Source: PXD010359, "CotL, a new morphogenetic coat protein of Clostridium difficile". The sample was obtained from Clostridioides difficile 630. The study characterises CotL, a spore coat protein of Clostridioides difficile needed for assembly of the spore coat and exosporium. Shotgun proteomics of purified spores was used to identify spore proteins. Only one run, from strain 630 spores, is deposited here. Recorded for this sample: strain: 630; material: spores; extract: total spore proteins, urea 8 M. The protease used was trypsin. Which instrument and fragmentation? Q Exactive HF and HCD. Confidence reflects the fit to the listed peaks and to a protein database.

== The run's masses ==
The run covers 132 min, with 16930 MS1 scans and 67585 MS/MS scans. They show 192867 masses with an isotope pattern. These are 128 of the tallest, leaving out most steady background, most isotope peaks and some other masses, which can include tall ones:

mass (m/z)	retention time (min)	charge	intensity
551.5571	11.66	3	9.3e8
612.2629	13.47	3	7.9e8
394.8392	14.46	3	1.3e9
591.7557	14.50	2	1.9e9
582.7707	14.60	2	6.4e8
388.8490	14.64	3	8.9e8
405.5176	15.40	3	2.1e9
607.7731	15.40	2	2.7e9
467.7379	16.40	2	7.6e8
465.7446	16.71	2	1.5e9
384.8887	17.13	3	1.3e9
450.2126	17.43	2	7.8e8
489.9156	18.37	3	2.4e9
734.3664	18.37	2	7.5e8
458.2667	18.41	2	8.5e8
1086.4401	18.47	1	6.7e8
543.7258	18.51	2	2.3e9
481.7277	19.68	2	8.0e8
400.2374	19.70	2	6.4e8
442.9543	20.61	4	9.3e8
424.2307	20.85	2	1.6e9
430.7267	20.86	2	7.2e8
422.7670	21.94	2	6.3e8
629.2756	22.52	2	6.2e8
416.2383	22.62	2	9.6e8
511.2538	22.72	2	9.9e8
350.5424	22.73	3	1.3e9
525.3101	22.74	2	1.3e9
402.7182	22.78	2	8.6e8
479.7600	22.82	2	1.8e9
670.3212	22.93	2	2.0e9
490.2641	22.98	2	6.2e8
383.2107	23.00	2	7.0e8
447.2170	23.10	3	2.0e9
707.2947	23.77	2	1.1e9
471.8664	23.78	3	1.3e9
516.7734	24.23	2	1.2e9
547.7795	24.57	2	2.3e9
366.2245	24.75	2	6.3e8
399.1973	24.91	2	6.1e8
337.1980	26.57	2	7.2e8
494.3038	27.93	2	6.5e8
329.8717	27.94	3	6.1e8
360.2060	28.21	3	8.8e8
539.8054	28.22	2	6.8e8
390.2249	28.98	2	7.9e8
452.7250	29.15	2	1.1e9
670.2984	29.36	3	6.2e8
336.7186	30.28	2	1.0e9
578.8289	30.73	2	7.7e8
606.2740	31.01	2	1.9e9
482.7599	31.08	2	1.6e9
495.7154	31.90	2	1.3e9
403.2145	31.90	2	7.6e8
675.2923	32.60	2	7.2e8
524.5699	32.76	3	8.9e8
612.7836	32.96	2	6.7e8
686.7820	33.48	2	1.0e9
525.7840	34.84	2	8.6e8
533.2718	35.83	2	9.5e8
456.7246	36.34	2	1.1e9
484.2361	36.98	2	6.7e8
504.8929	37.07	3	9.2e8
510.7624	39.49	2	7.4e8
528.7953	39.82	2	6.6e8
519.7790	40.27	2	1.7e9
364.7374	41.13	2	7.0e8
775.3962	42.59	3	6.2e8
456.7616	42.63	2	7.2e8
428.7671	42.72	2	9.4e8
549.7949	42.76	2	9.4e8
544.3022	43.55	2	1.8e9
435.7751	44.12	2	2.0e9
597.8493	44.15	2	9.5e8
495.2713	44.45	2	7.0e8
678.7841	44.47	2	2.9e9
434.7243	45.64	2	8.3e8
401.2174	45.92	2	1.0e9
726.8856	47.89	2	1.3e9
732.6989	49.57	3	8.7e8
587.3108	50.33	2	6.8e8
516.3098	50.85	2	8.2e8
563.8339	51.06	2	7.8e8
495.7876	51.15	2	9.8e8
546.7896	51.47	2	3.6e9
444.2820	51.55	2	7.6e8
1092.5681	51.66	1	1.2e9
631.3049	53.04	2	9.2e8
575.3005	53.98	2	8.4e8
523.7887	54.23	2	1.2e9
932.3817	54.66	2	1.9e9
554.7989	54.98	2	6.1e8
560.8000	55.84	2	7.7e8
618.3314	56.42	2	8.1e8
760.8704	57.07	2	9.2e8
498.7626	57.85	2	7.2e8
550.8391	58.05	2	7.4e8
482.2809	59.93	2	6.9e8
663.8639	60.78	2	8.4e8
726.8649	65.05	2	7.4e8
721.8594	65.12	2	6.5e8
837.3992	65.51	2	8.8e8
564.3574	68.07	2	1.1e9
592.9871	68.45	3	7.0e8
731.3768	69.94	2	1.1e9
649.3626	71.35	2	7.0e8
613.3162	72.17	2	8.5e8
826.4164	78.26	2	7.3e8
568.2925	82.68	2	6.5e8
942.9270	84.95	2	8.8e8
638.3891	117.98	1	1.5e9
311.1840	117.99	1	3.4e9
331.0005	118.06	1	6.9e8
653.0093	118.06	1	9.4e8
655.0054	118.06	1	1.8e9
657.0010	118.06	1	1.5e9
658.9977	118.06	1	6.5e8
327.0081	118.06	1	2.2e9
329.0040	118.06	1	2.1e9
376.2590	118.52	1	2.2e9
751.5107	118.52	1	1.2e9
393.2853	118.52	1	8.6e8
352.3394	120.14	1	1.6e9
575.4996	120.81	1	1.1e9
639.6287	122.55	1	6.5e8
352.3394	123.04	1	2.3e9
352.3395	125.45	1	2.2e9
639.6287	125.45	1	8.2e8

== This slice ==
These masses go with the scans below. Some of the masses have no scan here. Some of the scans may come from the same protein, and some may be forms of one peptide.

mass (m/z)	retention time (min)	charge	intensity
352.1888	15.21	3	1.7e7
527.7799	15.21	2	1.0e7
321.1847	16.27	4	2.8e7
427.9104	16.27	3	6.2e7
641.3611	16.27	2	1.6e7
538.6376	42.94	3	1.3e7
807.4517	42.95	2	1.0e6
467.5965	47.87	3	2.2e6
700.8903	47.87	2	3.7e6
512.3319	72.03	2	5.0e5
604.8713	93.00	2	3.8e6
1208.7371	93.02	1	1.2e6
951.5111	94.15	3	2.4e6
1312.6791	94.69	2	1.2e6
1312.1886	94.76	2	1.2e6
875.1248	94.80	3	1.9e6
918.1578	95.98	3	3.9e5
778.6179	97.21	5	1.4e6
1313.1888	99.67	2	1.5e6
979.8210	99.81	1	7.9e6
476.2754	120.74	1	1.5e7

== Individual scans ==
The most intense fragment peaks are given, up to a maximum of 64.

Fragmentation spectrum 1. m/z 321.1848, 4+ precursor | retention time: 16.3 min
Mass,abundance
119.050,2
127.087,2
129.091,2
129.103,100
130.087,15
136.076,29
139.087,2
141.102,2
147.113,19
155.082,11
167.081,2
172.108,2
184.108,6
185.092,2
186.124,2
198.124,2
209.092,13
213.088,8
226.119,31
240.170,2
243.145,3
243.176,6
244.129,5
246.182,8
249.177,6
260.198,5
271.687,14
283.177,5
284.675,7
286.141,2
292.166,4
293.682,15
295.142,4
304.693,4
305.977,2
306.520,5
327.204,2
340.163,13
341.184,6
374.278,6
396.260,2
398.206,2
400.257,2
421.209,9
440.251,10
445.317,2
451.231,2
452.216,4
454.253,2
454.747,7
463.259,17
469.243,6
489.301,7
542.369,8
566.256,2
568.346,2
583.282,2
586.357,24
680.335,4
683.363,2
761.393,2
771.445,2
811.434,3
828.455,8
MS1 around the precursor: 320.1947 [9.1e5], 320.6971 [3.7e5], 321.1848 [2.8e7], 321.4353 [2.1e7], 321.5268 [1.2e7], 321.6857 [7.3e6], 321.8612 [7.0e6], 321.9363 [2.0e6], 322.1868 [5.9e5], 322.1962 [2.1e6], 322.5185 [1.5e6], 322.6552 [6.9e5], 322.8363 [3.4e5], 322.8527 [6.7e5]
Annotation:
- y1 +K, 147.113
- y2 +V, 246.182
- y3 +K, 374.278
- y4 +D, 489.301
- y5 +P, 586.357
- y5^2, 293.682
- y7 +AN, 771.445
- y8 +G, 828.455
- y9^2 +P, 463.259
- y1-H2O, 129.103
- y1-NH3, 130.087
- y5-H2O, 568.346
- y5-H2O^2, 284.675
- y6-NH3, 683.363
- y8-NH3, 811.434
- y9-H2O^2, 454.253
- y9-NH3^2, 454.747
- internal-PGA, 226.119
- internal-KPG, 283.177
- internal-PGAN, 340.163
- internal-DKP, 341.184
- internal-DKPG, 398.206
- internal-PDKV, 440.251
ID: IDKPGANPDKVK [0.99]

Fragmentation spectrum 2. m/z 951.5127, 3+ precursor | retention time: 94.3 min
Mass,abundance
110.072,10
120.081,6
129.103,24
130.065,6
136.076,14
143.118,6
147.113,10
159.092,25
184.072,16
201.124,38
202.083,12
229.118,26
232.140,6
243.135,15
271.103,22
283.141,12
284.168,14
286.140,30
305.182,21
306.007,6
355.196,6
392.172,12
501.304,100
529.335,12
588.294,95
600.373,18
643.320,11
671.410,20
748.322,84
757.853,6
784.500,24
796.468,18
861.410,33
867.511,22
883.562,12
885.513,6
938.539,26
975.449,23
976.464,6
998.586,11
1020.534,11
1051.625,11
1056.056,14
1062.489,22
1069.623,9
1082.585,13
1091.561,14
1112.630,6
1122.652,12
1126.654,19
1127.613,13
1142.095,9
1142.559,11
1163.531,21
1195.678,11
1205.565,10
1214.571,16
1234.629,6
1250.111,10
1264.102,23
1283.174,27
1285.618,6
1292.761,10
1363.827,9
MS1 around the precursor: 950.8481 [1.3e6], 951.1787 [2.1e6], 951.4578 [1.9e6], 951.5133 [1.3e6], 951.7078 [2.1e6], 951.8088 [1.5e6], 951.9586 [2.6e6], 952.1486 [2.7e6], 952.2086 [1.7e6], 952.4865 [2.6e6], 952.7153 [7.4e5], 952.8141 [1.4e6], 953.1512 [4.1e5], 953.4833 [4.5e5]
Annotation:
- y1 +K, 147.113
- y3 +SA, 305.182
- y5 +PV, 501.304
- y6 +V, 600.373
- y7 +A, 671.410
- y8 +I, 784.500
- y9 +V, 883.562
- y11 +GE, 1069.623
- y12 +G, 1126.654
- y21^2, 1091.561
- b10, 1082.585
- b11 +L, 1195.678
- y1-H2O, 129.103
- y2-NH3, 201.124
- y11-H2O, 1051.625
- internal-GEV, 286.140
- internal-PVSA, 355.196
- imm(W), 159.092
ID: VKQELADQGLLVEDWGGEVIAVPVSAK via the M+2 peak [0.90]

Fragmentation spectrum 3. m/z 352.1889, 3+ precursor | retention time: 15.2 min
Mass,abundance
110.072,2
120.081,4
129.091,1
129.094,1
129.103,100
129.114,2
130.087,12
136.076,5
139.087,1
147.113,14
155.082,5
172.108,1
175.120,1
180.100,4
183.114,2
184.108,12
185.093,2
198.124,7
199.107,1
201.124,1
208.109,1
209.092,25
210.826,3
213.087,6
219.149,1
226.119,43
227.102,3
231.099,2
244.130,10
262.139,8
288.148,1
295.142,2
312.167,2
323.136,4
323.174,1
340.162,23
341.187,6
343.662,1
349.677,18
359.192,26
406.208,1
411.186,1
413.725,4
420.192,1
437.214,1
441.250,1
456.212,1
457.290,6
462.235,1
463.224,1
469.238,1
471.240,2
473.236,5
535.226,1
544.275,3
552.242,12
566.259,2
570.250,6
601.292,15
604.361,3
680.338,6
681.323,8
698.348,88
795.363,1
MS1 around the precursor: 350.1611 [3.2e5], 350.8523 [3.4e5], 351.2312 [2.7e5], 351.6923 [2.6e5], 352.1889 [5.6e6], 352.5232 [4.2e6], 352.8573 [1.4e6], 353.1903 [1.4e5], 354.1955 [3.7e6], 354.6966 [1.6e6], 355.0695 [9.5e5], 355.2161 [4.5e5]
Against scan 1, the neutral mass is about 227.17 Da lighter. Shared peaks include scan 1's y1. Moved by the same mass, divided by the ion's charge: scan 1's y4 to 262.139 (y2 here), y5 to 359.192 (y3 here), y5^2 to 180.100 (y3^2 here), y7 to 544.275 (y5 here), y8 to 601.292 (y6 here).
Annotation:
- y1 +K, 147.113
- y2 +D, 262.139
- y3 +P, 359.192
- y3^2, 180.100
- y4 +N, 473.236
- y5 +A, 544.275
- y6 +G, 601.292
- y7 +P, 698.348
- y7^2, 349.677
- y8^2 +K, 413.725
- y9^2 +D, 471.240
- y1-H2O, 129.103
- y1-NH3, 130.087
- y2-H2O, 244.130
- y4-NH3, 456.212
- y7-H2O, 680.338
- y7-NH3, 681.323
- y9-H2O^2, 462.235
- a2, 201.124
- internal-PG, 155.082
- internal-PD-CO, 185.093
- internal-PD, 213.087
- internal-PGA, 226.119
- internal-PGAN, 340.162
- internal-PGANP, 437.214
- internal-PGANPD, 552.242
ID: IDKPGANPDK [0.99]

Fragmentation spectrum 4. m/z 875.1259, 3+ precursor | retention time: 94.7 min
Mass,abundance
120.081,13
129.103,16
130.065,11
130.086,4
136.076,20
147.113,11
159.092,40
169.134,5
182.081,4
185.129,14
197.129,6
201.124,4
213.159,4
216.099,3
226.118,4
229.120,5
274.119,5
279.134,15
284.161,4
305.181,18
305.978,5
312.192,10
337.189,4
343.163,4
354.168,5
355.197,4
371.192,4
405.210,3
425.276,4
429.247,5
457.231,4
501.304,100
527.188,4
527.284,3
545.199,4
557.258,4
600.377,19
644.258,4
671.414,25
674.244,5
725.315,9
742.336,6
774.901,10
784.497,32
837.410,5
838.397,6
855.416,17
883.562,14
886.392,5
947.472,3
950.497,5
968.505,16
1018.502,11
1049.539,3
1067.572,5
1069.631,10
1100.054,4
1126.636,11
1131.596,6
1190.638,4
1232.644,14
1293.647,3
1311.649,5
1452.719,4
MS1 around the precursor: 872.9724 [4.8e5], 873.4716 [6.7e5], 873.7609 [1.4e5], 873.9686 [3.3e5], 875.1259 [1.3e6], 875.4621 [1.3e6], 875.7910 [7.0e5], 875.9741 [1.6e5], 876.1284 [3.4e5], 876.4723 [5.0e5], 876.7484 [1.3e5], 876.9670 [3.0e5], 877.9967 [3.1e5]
Annotation:
- y1 +K, 147.113
- y3 +SA, 305.181
- y5 +PV, 501.304
- y6 +V, 600.377
- y7 +A, 671.414
- y8 +I, 784.497
- y9 +V, 883.562
- y11 +GE, 1069.631
- y12 +G, 1126.636
- b3 +QEL, 371.192
- b5 +AD, 557.258
- b7 +QG, 742.336
- b8 +L, 855.416
- b9 +L, 968.505
- b10 +V, 1067.572
- b12 +ED, 1311.649
- y1-H2O, 129.103
- y1-NH3, 130.086
- y2-NH3, 201.124
- b3-NH3, 354.168
- b7-NH3, 725.315
- b8-H2O, 837.410
- b8-NH3, 838.397
- b9-H2O, 950.497
- b12-H2O, 1293.647
- internal-VP-CO, 169.134
- internal-LA, 185.129
- internal-VP, 197.129
- internal-LV, 213.159
- internal-VE, 229.120
- internal-PVS, 284.161
- internal-GGEV, 343.163
- internal-PVSA, 355.197
- internal-LVED, 457.231
- imm(W), 159.092
ID: QELADQGLLVEDWGGEVIAVPVSAK [0.99]

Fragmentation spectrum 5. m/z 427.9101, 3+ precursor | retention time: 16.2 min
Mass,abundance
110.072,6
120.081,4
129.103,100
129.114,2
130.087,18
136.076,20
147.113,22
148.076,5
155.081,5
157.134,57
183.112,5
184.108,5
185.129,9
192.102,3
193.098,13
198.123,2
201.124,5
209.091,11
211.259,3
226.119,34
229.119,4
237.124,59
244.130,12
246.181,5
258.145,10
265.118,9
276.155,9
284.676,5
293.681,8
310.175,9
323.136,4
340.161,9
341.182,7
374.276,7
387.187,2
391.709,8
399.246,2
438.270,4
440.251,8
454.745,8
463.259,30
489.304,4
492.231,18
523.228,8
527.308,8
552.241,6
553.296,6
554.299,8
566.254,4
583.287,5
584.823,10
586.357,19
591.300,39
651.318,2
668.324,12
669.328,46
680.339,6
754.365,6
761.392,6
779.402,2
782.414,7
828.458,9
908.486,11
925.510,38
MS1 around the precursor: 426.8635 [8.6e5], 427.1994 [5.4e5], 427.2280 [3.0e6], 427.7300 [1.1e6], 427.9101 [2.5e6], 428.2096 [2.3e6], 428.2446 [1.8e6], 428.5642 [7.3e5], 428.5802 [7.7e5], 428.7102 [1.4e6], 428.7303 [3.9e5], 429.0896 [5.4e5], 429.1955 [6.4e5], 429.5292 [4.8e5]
The same neutral mass as scan 1, at another charge and at about the same time. Recurring here: that scan's y1, y2, y3, y4, y5, y5^2, y8 and y9^2.
Annotation:
- y1 +K, 147.113
- y2 +V, 246.181
- y3 +K, 374.276
- y4 +D, 489.304
- y5 +P, 586.357
- y5^2, 293.681
- y8 +GAN, 828.458
- y9 +P, 925.510
- y9^2, 463.259
- y10^2 +K, 527.308
- y11^2 +D, 584.823
- b2 +ID, 229.119
- y1-H2O, 129.103
- y1-NH3, 130.087
- y5-H2O^2, 284.676
- y9-NH3, 908.486
- y9-NH3^2, 454.745
- a2, 201.124
- internal-PGA, 226.119
- internal-PGAN, 340.161
- internal-DKP, 341.182
- internal-PDKV, 440.251
- internal-PGANPD, 552.241
ID: IDKPGANPDKVK [0.99]

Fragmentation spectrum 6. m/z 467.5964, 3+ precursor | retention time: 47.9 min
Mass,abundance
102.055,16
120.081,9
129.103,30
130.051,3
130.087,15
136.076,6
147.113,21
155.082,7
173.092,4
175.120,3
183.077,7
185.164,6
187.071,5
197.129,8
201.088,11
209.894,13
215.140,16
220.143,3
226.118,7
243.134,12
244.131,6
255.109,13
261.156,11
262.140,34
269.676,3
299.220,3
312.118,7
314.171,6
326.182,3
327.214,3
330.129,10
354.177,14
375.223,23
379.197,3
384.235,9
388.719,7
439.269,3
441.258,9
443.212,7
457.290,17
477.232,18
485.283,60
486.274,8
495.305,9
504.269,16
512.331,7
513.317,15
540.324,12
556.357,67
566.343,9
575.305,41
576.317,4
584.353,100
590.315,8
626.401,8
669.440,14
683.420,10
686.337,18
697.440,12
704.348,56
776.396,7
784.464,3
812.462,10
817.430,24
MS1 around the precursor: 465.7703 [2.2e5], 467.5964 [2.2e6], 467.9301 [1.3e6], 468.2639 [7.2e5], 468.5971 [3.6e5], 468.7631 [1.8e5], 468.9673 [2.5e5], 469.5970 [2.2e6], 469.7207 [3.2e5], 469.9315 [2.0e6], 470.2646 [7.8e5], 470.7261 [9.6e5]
Annotation:
- y1 +K, 147.113
- y2 +D, 262.140
- y3 +L, 375.223
- y4 +E, 504.269
- y5 +A, 575.305
- y6 +E, 704.348
- y7 +I, 817.430
- b3 +RAV, 327.214
- b4 +G, 384.235
- b5 +T, 485.283
- b6 +V, 584.353
- b7 +I, 697.440
- y1-H2O, 129.103
- y1-NH3, 130.087
- y2-H2O, 244.131
- y6-H2O, 686.337
- b6-H2O, 566.343
- a3, 299.220
- a5, 457.290
- a6, 556.357
- a7, 669.440
- internal-EA-CO, 173.092
- internal-EA-H2O, 183.077
- internal-EA, 201.088
- internal-IE-CO, 215.140
- internal-IE, 243.134
- internal-EAE-H2O, 312.118
- internal-IEA, 314.171
- internal-EAE, 330.129
- internal-IEAE, 443.212
- imm(E), 102.055
ID: RAVGTVIEAELDK [0.99]

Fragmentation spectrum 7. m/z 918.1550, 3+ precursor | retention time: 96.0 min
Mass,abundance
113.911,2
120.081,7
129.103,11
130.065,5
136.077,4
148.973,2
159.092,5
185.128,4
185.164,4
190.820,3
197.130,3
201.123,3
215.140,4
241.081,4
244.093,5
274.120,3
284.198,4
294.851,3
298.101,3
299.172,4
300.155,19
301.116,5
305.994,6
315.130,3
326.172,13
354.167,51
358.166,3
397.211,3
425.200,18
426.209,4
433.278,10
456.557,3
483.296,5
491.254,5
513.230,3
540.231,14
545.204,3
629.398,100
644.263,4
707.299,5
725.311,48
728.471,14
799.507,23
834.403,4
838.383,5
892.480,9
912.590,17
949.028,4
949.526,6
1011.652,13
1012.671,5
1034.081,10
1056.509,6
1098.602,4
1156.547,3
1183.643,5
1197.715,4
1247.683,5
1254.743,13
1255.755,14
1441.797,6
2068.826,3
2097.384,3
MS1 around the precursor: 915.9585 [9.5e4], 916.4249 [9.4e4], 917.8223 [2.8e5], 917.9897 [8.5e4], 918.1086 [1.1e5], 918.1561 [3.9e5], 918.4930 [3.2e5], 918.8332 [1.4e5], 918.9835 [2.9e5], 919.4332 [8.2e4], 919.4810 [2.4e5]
Annotation:
- y4, 433.278
- y6 +PV, 629.398
- y7 +V, 728.471
- y8 +A, 799.507
- y9 +I, 912.590
- y10 +V, 1011.652
- y12 +GE, 1197.715
- y13 +G, 1254.743
- y17^2, 892.480
- y18^2 +L, 949.028
- y20^2 +GL, 1034.081
- y24^2, 1247.683
- y1-H2O, 129.103
- b2-H2O, 241.081
- b3-H2O, 354.167
- b4-H2O, 425.200
- b5-H2O, 540.231
- b7-H2O, 725.311
- internal-LA, 185.128
- internal-VP, 197.130
- internal-DQ, 244.093
- internal-GLL, 284.198
- internal-QGL, 299.172
- internal-LAD, 300.155
- internal-DQG, 301.116
- internal-ADQ, 315.130
- internal-PVSAK, 483.296
- imm(W), 159.092
- y18^2 13C, 949.526
- y13 13C, 1255.755
ID: Q(+0.98)ELADQGLLVEDWGGEVIAVPVSAKK [0.50] / QELADQGLLVEDWGGEVIAVPVSAKK via the M+1 peak [0.40]

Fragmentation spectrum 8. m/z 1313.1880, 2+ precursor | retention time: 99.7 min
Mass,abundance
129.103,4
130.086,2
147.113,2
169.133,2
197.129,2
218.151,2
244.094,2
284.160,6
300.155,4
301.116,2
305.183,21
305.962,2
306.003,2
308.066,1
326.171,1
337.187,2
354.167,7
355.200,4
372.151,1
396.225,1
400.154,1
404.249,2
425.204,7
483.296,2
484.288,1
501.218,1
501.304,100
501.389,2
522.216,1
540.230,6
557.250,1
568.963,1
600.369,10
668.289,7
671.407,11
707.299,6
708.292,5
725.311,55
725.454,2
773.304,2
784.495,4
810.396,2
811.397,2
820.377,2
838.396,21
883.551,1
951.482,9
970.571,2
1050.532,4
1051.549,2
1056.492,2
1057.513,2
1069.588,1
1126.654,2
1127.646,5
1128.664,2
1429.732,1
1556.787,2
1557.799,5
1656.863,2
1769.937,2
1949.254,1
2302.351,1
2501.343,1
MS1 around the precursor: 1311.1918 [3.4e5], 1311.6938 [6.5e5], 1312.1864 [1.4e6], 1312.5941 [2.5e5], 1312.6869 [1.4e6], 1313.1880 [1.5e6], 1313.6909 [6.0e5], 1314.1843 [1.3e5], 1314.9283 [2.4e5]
Annotation:
- y1 +K, 147.113
- y2 +A, 218.151
- y3 +S, 305.183
- y4 +V, 404.249
- y5 +P, 501.304
- y6 +V, 600.369
- y7 +A, 671.407
- y8 +I, 784.495
- y9 +V, 883.551
- y12 +GGE, 1126.654
- y15 +EDW, 1556.787
- b5, 557.250
- y1-H2O, 129.103
- y1-NH3, 130.086
- y5-H2O, 483.296
- b3-NH3, 354.167
- b4-NH3, 425.204
- b5-NH3, 540.230
- b6-NH3, 668.289
- b7-NH3, 725.311
- b8-NH3, 838.396
- b9-NH3, 951.482
- b10-NH3, 1050.532
- internal-VP-CO, 169.133
- internal-VP, 197.129
- internal-DQ, 244.094
- internal-PVS, 284.160
- internal-LAD, 300.155
- internal-DQG, 301.116
- internal-PVSA, 355.200
- internal-ADQG, 372.151
- y15 13C, 1557.799
ID: QELADQGLLVEDWGGEVIAVPVSAK via the M+2 peak [0.98]

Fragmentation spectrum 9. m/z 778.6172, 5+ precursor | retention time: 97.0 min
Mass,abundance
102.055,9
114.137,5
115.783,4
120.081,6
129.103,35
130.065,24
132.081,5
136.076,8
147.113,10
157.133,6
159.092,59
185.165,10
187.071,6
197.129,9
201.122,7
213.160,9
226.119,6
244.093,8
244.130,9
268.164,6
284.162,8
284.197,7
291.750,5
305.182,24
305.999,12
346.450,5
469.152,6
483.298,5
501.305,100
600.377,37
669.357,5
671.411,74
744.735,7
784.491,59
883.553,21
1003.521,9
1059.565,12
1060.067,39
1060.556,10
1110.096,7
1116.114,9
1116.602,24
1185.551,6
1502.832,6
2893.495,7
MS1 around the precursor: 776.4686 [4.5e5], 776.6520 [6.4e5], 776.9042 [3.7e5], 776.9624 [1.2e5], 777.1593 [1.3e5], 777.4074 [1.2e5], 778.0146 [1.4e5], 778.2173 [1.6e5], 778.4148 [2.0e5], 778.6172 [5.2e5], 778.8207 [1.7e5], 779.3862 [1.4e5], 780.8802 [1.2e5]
Annotation:
- y1 +K, 147.113
- y3 +SA, 305.182
- y5 +PV, 501.305
- y6 +V, 600.377
- y7 +A, 671.411
- y8 +I, 784.491
- y9 +V, 883.553
- b19^2, 1003.521
- b19^3, 669.357
- b20^2 +L, 1060.067
- b21^2 +L, 1116.602
- b21^3, 744.735
- y1-H2O, 129.103
- y5-H2O, 483.298
- a2, 201.122
- internal-LV-CO, 185.165
- internal-AN(+0.98), 187.071
- internal-VP, 197.129
- internal-LV, 213.160
- internal-PGA, 226.119
- internal-DQ, 244.093
- internal-DK, 244.130
- internal-AVP, 268.164
- internal-PVS, 284.162
- internal-GLL, 284.197
- imm(E), 102.055
- imm(W), 159.092
ID: IDKPGAN(+0.98)PDKVKQELADQGLLVEDWGGEVIAVPVSAK via the M+2 peak [0.55] / IDKPGANPDKVKQELADQ(+0.98)GLLVEDWGGEVIAVPVSAK via the M+2 peak [0.15] / IDKPGANPDKVKQ(+0.98)ELADQGLLVEDWGGEVIAVPVSAK via the M+2 peak [0.15] / anything else [0.15]

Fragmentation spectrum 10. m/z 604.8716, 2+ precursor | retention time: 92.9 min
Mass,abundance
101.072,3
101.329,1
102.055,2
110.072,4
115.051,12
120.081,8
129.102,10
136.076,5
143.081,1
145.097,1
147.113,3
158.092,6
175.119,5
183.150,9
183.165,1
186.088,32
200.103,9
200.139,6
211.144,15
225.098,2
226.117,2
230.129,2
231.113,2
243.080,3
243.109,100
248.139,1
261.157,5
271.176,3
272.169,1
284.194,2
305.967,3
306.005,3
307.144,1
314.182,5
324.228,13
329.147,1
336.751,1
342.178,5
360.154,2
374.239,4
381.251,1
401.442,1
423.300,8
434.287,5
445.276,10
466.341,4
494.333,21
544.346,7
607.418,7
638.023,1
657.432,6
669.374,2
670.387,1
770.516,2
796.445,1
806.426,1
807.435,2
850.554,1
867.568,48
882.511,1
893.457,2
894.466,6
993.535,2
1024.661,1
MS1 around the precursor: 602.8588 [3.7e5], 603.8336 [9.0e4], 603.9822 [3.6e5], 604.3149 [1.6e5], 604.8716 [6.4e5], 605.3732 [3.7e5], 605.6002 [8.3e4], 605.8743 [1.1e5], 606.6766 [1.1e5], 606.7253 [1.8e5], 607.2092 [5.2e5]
Annotation:
- y1 +K, 147.113
- y2 +N, 261.157
- y3 +I, 374.239
- y4 +A, 445.276
- y5 +V, 544.346
- y6 +I, 657.432
- y7 +L, 770.516
- y8 +P, 867.568
- y8^2, 434.287
- b1 +(+43.01)-A, 115.051
- b2 +A, 186.088
- b3 +G, 243.109
- b4 +V, 342.178
- y1-H2O, 129.102
- b3-H2O, 225.098
- a2, 158.092
- a4, 314.182
- internal-PL-CO, 183.150
- internal-PL, 211.144
- internal-PLI, 324.228
- internal-VPLI, 423.300
- internal-PLIVA, 494.333
- internal-PLIVAI, 607.418
ID: (+43.01)-AAGVPLIVAINK [0.85] / anything else [0.15]

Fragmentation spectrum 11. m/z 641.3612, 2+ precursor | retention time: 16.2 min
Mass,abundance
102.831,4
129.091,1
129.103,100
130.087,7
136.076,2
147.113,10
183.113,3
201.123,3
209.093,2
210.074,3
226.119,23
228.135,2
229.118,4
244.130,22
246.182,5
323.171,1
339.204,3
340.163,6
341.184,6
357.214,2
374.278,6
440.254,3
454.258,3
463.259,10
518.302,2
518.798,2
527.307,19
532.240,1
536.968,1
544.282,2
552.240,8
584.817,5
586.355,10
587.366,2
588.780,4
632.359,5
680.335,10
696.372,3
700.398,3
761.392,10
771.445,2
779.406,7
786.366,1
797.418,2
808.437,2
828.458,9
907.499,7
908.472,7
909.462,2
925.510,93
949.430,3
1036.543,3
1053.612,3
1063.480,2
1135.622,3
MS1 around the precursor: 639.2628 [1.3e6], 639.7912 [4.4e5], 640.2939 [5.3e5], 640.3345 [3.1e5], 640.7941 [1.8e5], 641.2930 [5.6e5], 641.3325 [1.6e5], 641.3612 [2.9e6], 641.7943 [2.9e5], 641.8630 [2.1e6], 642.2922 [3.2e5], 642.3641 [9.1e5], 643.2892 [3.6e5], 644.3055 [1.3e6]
The same neutral mass as scan 5, in a different charge state and at about the same time. Recurring here: that scan's y2, y3, y5, y8, y9, y9^2, y10^2 and y11^2.
Annotation:
- y1 +K, 147.113
- y2 +V, 246.182
- y3 +K, 374.278
- y5 +PD, 586.355
- y6 +N, 700.398
- y7 +A, 771.445
- y8 +G, 828.458
- y9 +P, 925.510
- y9^2, 463.259
- y10 +K, 1053.612
- y10^2, 527.307
- y11^2 +D, 584.817
- b2 +ID, 229.118
- b3 +K, 357.214
- b7, 696.372
- b10 +PDK, 1036.543
- b11 +V, 1135.622
- y1-H2O, 129.103
- y1-NH3, 130.087
- y9-H2O, 907.499
- y9-NH3, 908.472
- y10-H2O^2, 518.302
- y10-NH3^2, 518.798
- b3-H2O, 339.204
- a2, 201.123
- precursor-H2O^2, 632.359
- internal-PGA, 226.119
- internal-DK, 244.130
- internal-PGAN, 340.163
- internal-DKP, 341.184
- internal-PDKV, 440.254
- internal-PGANPD, 552.240
ID: IDKPGANPDKVK [0.99]

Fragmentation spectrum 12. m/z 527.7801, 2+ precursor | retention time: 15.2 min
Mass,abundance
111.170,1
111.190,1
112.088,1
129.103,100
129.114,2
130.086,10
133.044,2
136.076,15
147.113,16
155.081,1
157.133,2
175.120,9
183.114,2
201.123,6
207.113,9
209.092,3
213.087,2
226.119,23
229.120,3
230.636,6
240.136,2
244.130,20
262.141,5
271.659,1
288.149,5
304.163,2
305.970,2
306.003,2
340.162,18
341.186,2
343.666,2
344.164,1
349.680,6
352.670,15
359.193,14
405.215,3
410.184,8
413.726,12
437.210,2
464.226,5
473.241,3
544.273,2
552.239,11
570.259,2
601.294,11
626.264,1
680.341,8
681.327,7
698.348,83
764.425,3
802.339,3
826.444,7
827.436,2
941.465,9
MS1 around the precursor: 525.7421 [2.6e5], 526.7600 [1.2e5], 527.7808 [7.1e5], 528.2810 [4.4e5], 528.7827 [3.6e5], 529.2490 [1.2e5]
Same neutral mass as scan 3, at another charge and at about the same time. Recurring here: that scan's y2, y3, y4, y5, y6, y7, y7^2 and y8^2.
Annotation:
- y1 +K, 147.113
- y2 +D, 262.141
- y3 +P, 359.193
- y4 +N, 473.241
- y5 +A, 544.273
- y6 +G, 601.294
- y7 +P, 698.348
- y7^2, 349.680
- y8 +K, 826.444
- y8^2, 413.726
- y9 +D, 941.465
- b2 +ID, 229.120
- y1-H2O, 129.103
- y1-NH3, 130.086
- y2-H2O, 244.130
- y3-H2O, 341.186
- y7-H2O, 680.341
- y7-NH3, 681.327
- y8-NH3^2, 405.215
- a2, 201.123
- internal-PG, 155.081
- internal-PD, 213.087
- internal-PGA, 226.119
- internal-PGAN, 340.162
- internal-PGANPD, 552.239
ID: IDKPGANPDK [0.99]

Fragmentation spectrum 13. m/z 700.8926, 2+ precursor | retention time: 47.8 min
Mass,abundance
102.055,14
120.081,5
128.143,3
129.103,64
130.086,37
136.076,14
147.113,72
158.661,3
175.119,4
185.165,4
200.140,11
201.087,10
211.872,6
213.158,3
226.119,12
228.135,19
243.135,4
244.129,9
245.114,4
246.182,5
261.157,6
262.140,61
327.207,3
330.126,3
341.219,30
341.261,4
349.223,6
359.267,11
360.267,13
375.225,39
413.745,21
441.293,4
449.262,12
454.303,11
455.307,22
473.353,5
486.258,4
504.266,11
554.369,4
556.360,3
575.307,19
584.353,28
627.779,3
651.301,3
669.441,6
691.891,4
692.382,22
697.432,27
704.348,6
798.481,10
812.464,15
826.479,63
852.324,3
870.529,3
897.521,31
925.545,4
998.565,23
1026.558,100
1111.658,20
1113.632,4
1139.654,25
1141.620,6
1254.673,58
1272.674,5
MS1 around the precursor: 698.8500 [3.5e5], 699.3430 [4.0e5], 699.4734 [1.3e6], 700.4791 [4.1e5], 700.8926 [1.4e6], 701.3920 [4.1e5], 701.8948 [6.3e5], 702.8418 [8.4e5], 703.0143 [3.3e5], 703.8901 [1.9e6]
The same neutral mass as scan 6, in a different charge state and at about the same time. The peaks in common include that scan's b6, b7, y1, y2, y3, y4, y5 and y6.
Annotation:
- y1 +K, 147.113
- y2 +D, 262.140
- y3 +L, 375.225
- y4 +E, 504.266
- y5 +A, 575.307
- y6 +E, 704.348
- b6, 584.353
- b7 +I, 697.432
- b7^2, 349.223
- b8 +E, 826.479
- b8^2, 413.745
- b9 +A, 897.521
- b9^2, 449.262
- b10 +E, 1026.558
- b11 +L, 1139.654
- b12 +D, 1254.673
- y1-H2O, 129.103
- y1-NH3, 130.086
- y2-H2O, 244.129
- y2-NH3, 245.114
- y4-H2O, 486.258
- a6, 556.360
- a7, 669.441
- a8, 798.481
- a10, 998.565
- a11, 1111.658
- precursor-H2O^2, 691.891
- precursor-NH3^2, 692.382
- internal-VI-CO, 185.165
- internal-EA, 201.087
- internal-VI, 213.158
- internal-AVG, 228.135
- internal-IE, 243.135
- imm(E), 102.055
ID: RAVGTVIEAELDK [0.99]

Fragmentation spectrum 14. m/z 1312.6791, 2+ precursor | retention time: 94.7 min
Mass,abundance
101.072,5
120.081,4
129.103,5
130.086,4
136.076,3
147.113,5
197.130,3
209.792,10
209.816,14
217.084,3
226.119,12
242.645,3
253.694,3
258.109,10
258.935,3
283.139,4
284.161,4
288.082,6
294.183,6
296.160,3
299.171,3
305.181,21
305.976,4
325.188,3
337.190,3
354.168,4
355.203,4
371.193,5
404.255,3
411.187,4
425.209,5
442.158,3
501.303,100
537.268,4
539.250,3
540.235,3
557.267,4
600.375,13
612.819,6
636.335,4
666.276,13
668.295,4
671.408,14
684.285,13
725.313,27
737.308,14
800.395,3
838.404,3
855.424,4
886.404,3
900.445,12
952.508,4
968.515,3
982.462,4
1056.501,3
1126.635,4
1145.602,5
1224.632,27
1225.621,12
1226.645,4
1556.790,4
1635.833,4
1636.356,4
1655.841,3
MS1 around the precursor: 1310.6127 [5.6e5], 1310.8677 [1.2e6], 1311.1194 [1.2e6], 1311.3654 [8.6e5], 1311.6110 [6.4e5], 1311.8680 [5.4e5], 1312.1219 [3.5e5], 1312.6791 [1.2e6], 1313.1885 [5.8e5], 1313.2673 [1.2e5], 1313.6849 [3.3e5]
Annotation:
- y1 +K, 147.113
- y3 +SA, 305.181
- y4 +V, 404.255
- y5 +P, 501.303
- y6 +V, 600.375
- y7 +A, 671.408
- y12, 1126.635
- y15 +EDW, 1556.790
- y16 +V, 1655.841
- b2 +QE, 258.109
- b3 +L, 371.193
- b5 +AD, 557.267
- b8 +QGL, 855.424
- b9 +L, 968.515
- y1-H2O, 129.103
- y1-NH3, 130.086
- b3-NH3, 354.168
- b4-NH3, 425.209
- b5-H2O, 539.250
- b5-NH3, 540.235
- b6-NH3, 668.295
- b7-NH3, 725.313
- b8-NH3, 838.404
- a1, 101.072
- internal-VP, 197.130
- internal-PVS, 284.161
- internal-QGL, 299.171
ID: QELADQGLLVEDWGGEVIAVPVSAK via the M+1 peak [0.99]

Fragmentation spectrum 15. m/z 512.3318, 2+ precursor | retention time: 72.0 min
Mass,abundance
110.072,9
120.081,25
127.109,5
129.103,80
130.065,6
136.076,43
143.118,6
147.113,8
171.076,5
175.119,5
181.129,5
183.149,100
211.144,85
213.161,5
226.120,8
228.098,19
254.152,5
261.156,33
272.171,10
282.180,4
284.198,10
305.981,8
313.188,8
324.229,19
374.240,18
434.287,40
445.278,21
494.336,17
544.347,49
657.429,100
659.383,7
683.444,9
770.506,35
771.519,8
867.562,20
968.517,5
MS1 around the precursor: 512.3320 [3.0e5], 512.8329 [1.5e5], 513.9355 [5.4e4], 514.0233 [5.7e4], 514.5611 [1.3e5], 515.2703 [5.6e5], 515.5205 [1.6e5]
Relative to scan 10, the neutral mass is about 185.08 Da lighter. Shared peaks include scan 10's y2, y3, y4, y5, y6, y7, y8 and y8^2.
Annotation:
- y1 +K, 147.113
- y2 +N, 261.156
- y3 +I, 374.240
- y4 +A, 445.278
- y5 +V, 544.347
- y6 +I, 657.429
- y7 +L, 770.506
- y8 +P, 867.562
- y8^2, 434.287
- b3 +GVP, 254.152
- a2, 129.103
- internal-PL-CO, 183.149
- internal-PL, 211.144
- internal-IV, 213.161
- internal-IVA, 284.198
- internal-PLI, 324.229
- internal-PLIVA, 494.336
ID: GVPLIVAINK [0.99]

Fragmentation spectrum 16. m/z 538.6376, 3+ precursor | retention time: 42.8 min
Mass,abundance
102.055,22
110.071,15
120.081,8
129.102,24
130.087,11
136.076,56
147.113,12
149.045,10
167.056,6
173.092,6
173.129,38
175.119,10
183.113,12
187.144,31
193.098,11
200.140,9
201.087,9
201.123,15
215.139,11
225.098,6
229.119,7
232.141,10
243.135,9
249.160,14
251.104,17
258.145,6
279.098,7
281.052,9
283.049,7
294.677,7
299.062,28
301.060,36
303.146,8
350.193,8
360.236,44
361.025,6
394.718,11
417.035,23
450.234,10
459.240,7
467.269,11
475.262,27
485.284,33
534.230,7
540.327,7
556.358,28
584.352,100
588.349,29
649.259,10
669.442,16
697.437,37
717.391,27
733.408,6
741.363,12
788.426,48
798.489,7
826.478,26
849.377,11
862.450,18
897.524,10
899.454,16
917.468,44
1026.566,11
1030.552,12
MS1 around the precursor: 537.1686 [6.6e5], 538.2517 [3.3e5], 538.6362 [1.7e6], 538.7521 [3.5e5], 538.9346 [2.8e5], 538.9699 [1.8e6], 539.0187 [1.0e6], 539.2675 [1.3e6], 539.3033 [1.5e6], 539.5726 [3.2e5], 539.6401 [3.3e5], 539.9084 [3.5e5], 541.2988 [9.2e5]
Relative to scan 13, this peptide measures about 213.12 Da heavier. Shared peaks include scan 13's b6, b7, b8, b9 and b10. Shifted by that mass: that scan's y1 to 360.236 (y3 here), y2 to 475.262 (y4 here), y3 to 588.349 (y5 here), y4 to 717.391 (y6 here), y5 to 788.426 (y7 here).
Annotation:
- y1 +R, 175.119
- y2 +G, 232.141
- y3 +K, 360.236
- y4 +D, 475.262
- y5 +L, 588.349
- y5^2, 294.677
- y6 +E, 717.391
- y7 +A, 788.426
- y7^2, 394.718
- y8 +E, 917.468
- y8^2, 459.240
- y9 +I, 1030.552
- b5, 485.284
- b6 +V, 584.352
- b7 +I, 697.437
- b8 +E, 826.478
- b9 +A, 897.524
- b10 +E, 1026.566
- y6-H2O^2, 350.193
- y8-H2O, 899.454
- y8-H2O^2, 450.234
- b5-H2O, 467.269
- a6, 556.358
- a7, 669.442
- a8, 798.489
- internal-EA-CO, 173.092
- internal-TV-CO, 173.129
- internal-TV-H2O, 183.113
- internal-EA, 201.087
- internal-TV, 201.123
- internal-IE-CO, 215.139
- internal-LD, 229.119
- internal-IE, 243.135
- internal-VGT, 258.145
- imm(E), 102.055
ID: RAVGTVIEAELDKGR [0.99]

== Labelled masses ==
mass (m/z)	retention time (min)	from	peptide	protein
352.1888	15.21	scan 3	IDKPGANPDK	infB
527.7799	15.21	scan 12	IDKPGANPDK	infB
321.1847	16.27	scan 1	IDKPGANPDKVK	infB
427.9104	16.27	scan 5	IDKPGANPDKVK	infB
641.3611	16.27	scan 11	IDKPGANPDKVK	infB
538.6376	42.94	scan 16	RAVGTVIEAELDKGR	infB
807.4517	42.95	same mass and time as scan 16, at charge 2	RAVGTVIEAELDKGR	infB
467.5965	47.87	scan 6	RAVGTVIEAELDK	infB
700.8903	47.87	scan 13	RAVGTVIEAELDK	infB
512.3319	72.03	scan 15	GVPLIVAINK	infB
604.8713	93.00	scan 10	(+43.01)-AAGVPLIVAINK	infB
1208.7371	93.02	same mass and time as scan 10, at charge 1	(+43.01)-AAGVPLIVAINK	infB
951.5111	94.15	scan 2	VKQELADQGLLVEDWGGEVIAVPVSAK via the M+2 peak	infB
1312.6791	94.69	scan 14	QELADQGLLVEDWGGEVIAVPVSAK via the M+1 peak	infB
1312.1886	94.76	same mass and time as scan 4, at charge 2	QELADQGLLVEDWGGEVIAVPVSAK	infB
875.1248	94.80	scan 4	QELADQGLLVEDWGGEVIAVPVSAK	infB
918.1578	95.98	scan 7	Q(+0.98)ELADQGLLVEDWGGEVIAVPVSAKK (uncertain)	infB
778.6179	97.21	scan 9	IDKPGAN(+0.98)PDKVKQELADQGLLVEDWGGEVIAVPVSAK via the M+2 peak (uncertain)	infB
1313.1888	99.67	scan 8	QELADQGLLVEDWGGEVIAVPVSAK via the M+2 peak	infB
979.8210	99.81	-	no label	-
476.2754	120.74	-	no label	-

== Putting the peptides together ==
- Scans 1, 2, 3, 4, 5, 6, 7, 8, 9, 10, 11, 12, 13, 14, 15 and 16: 10 peptides of Translation initiation factor IF-2 (infB, Q18BH4). These scans cover residues 245-294 and 321-335 of its 646 residues.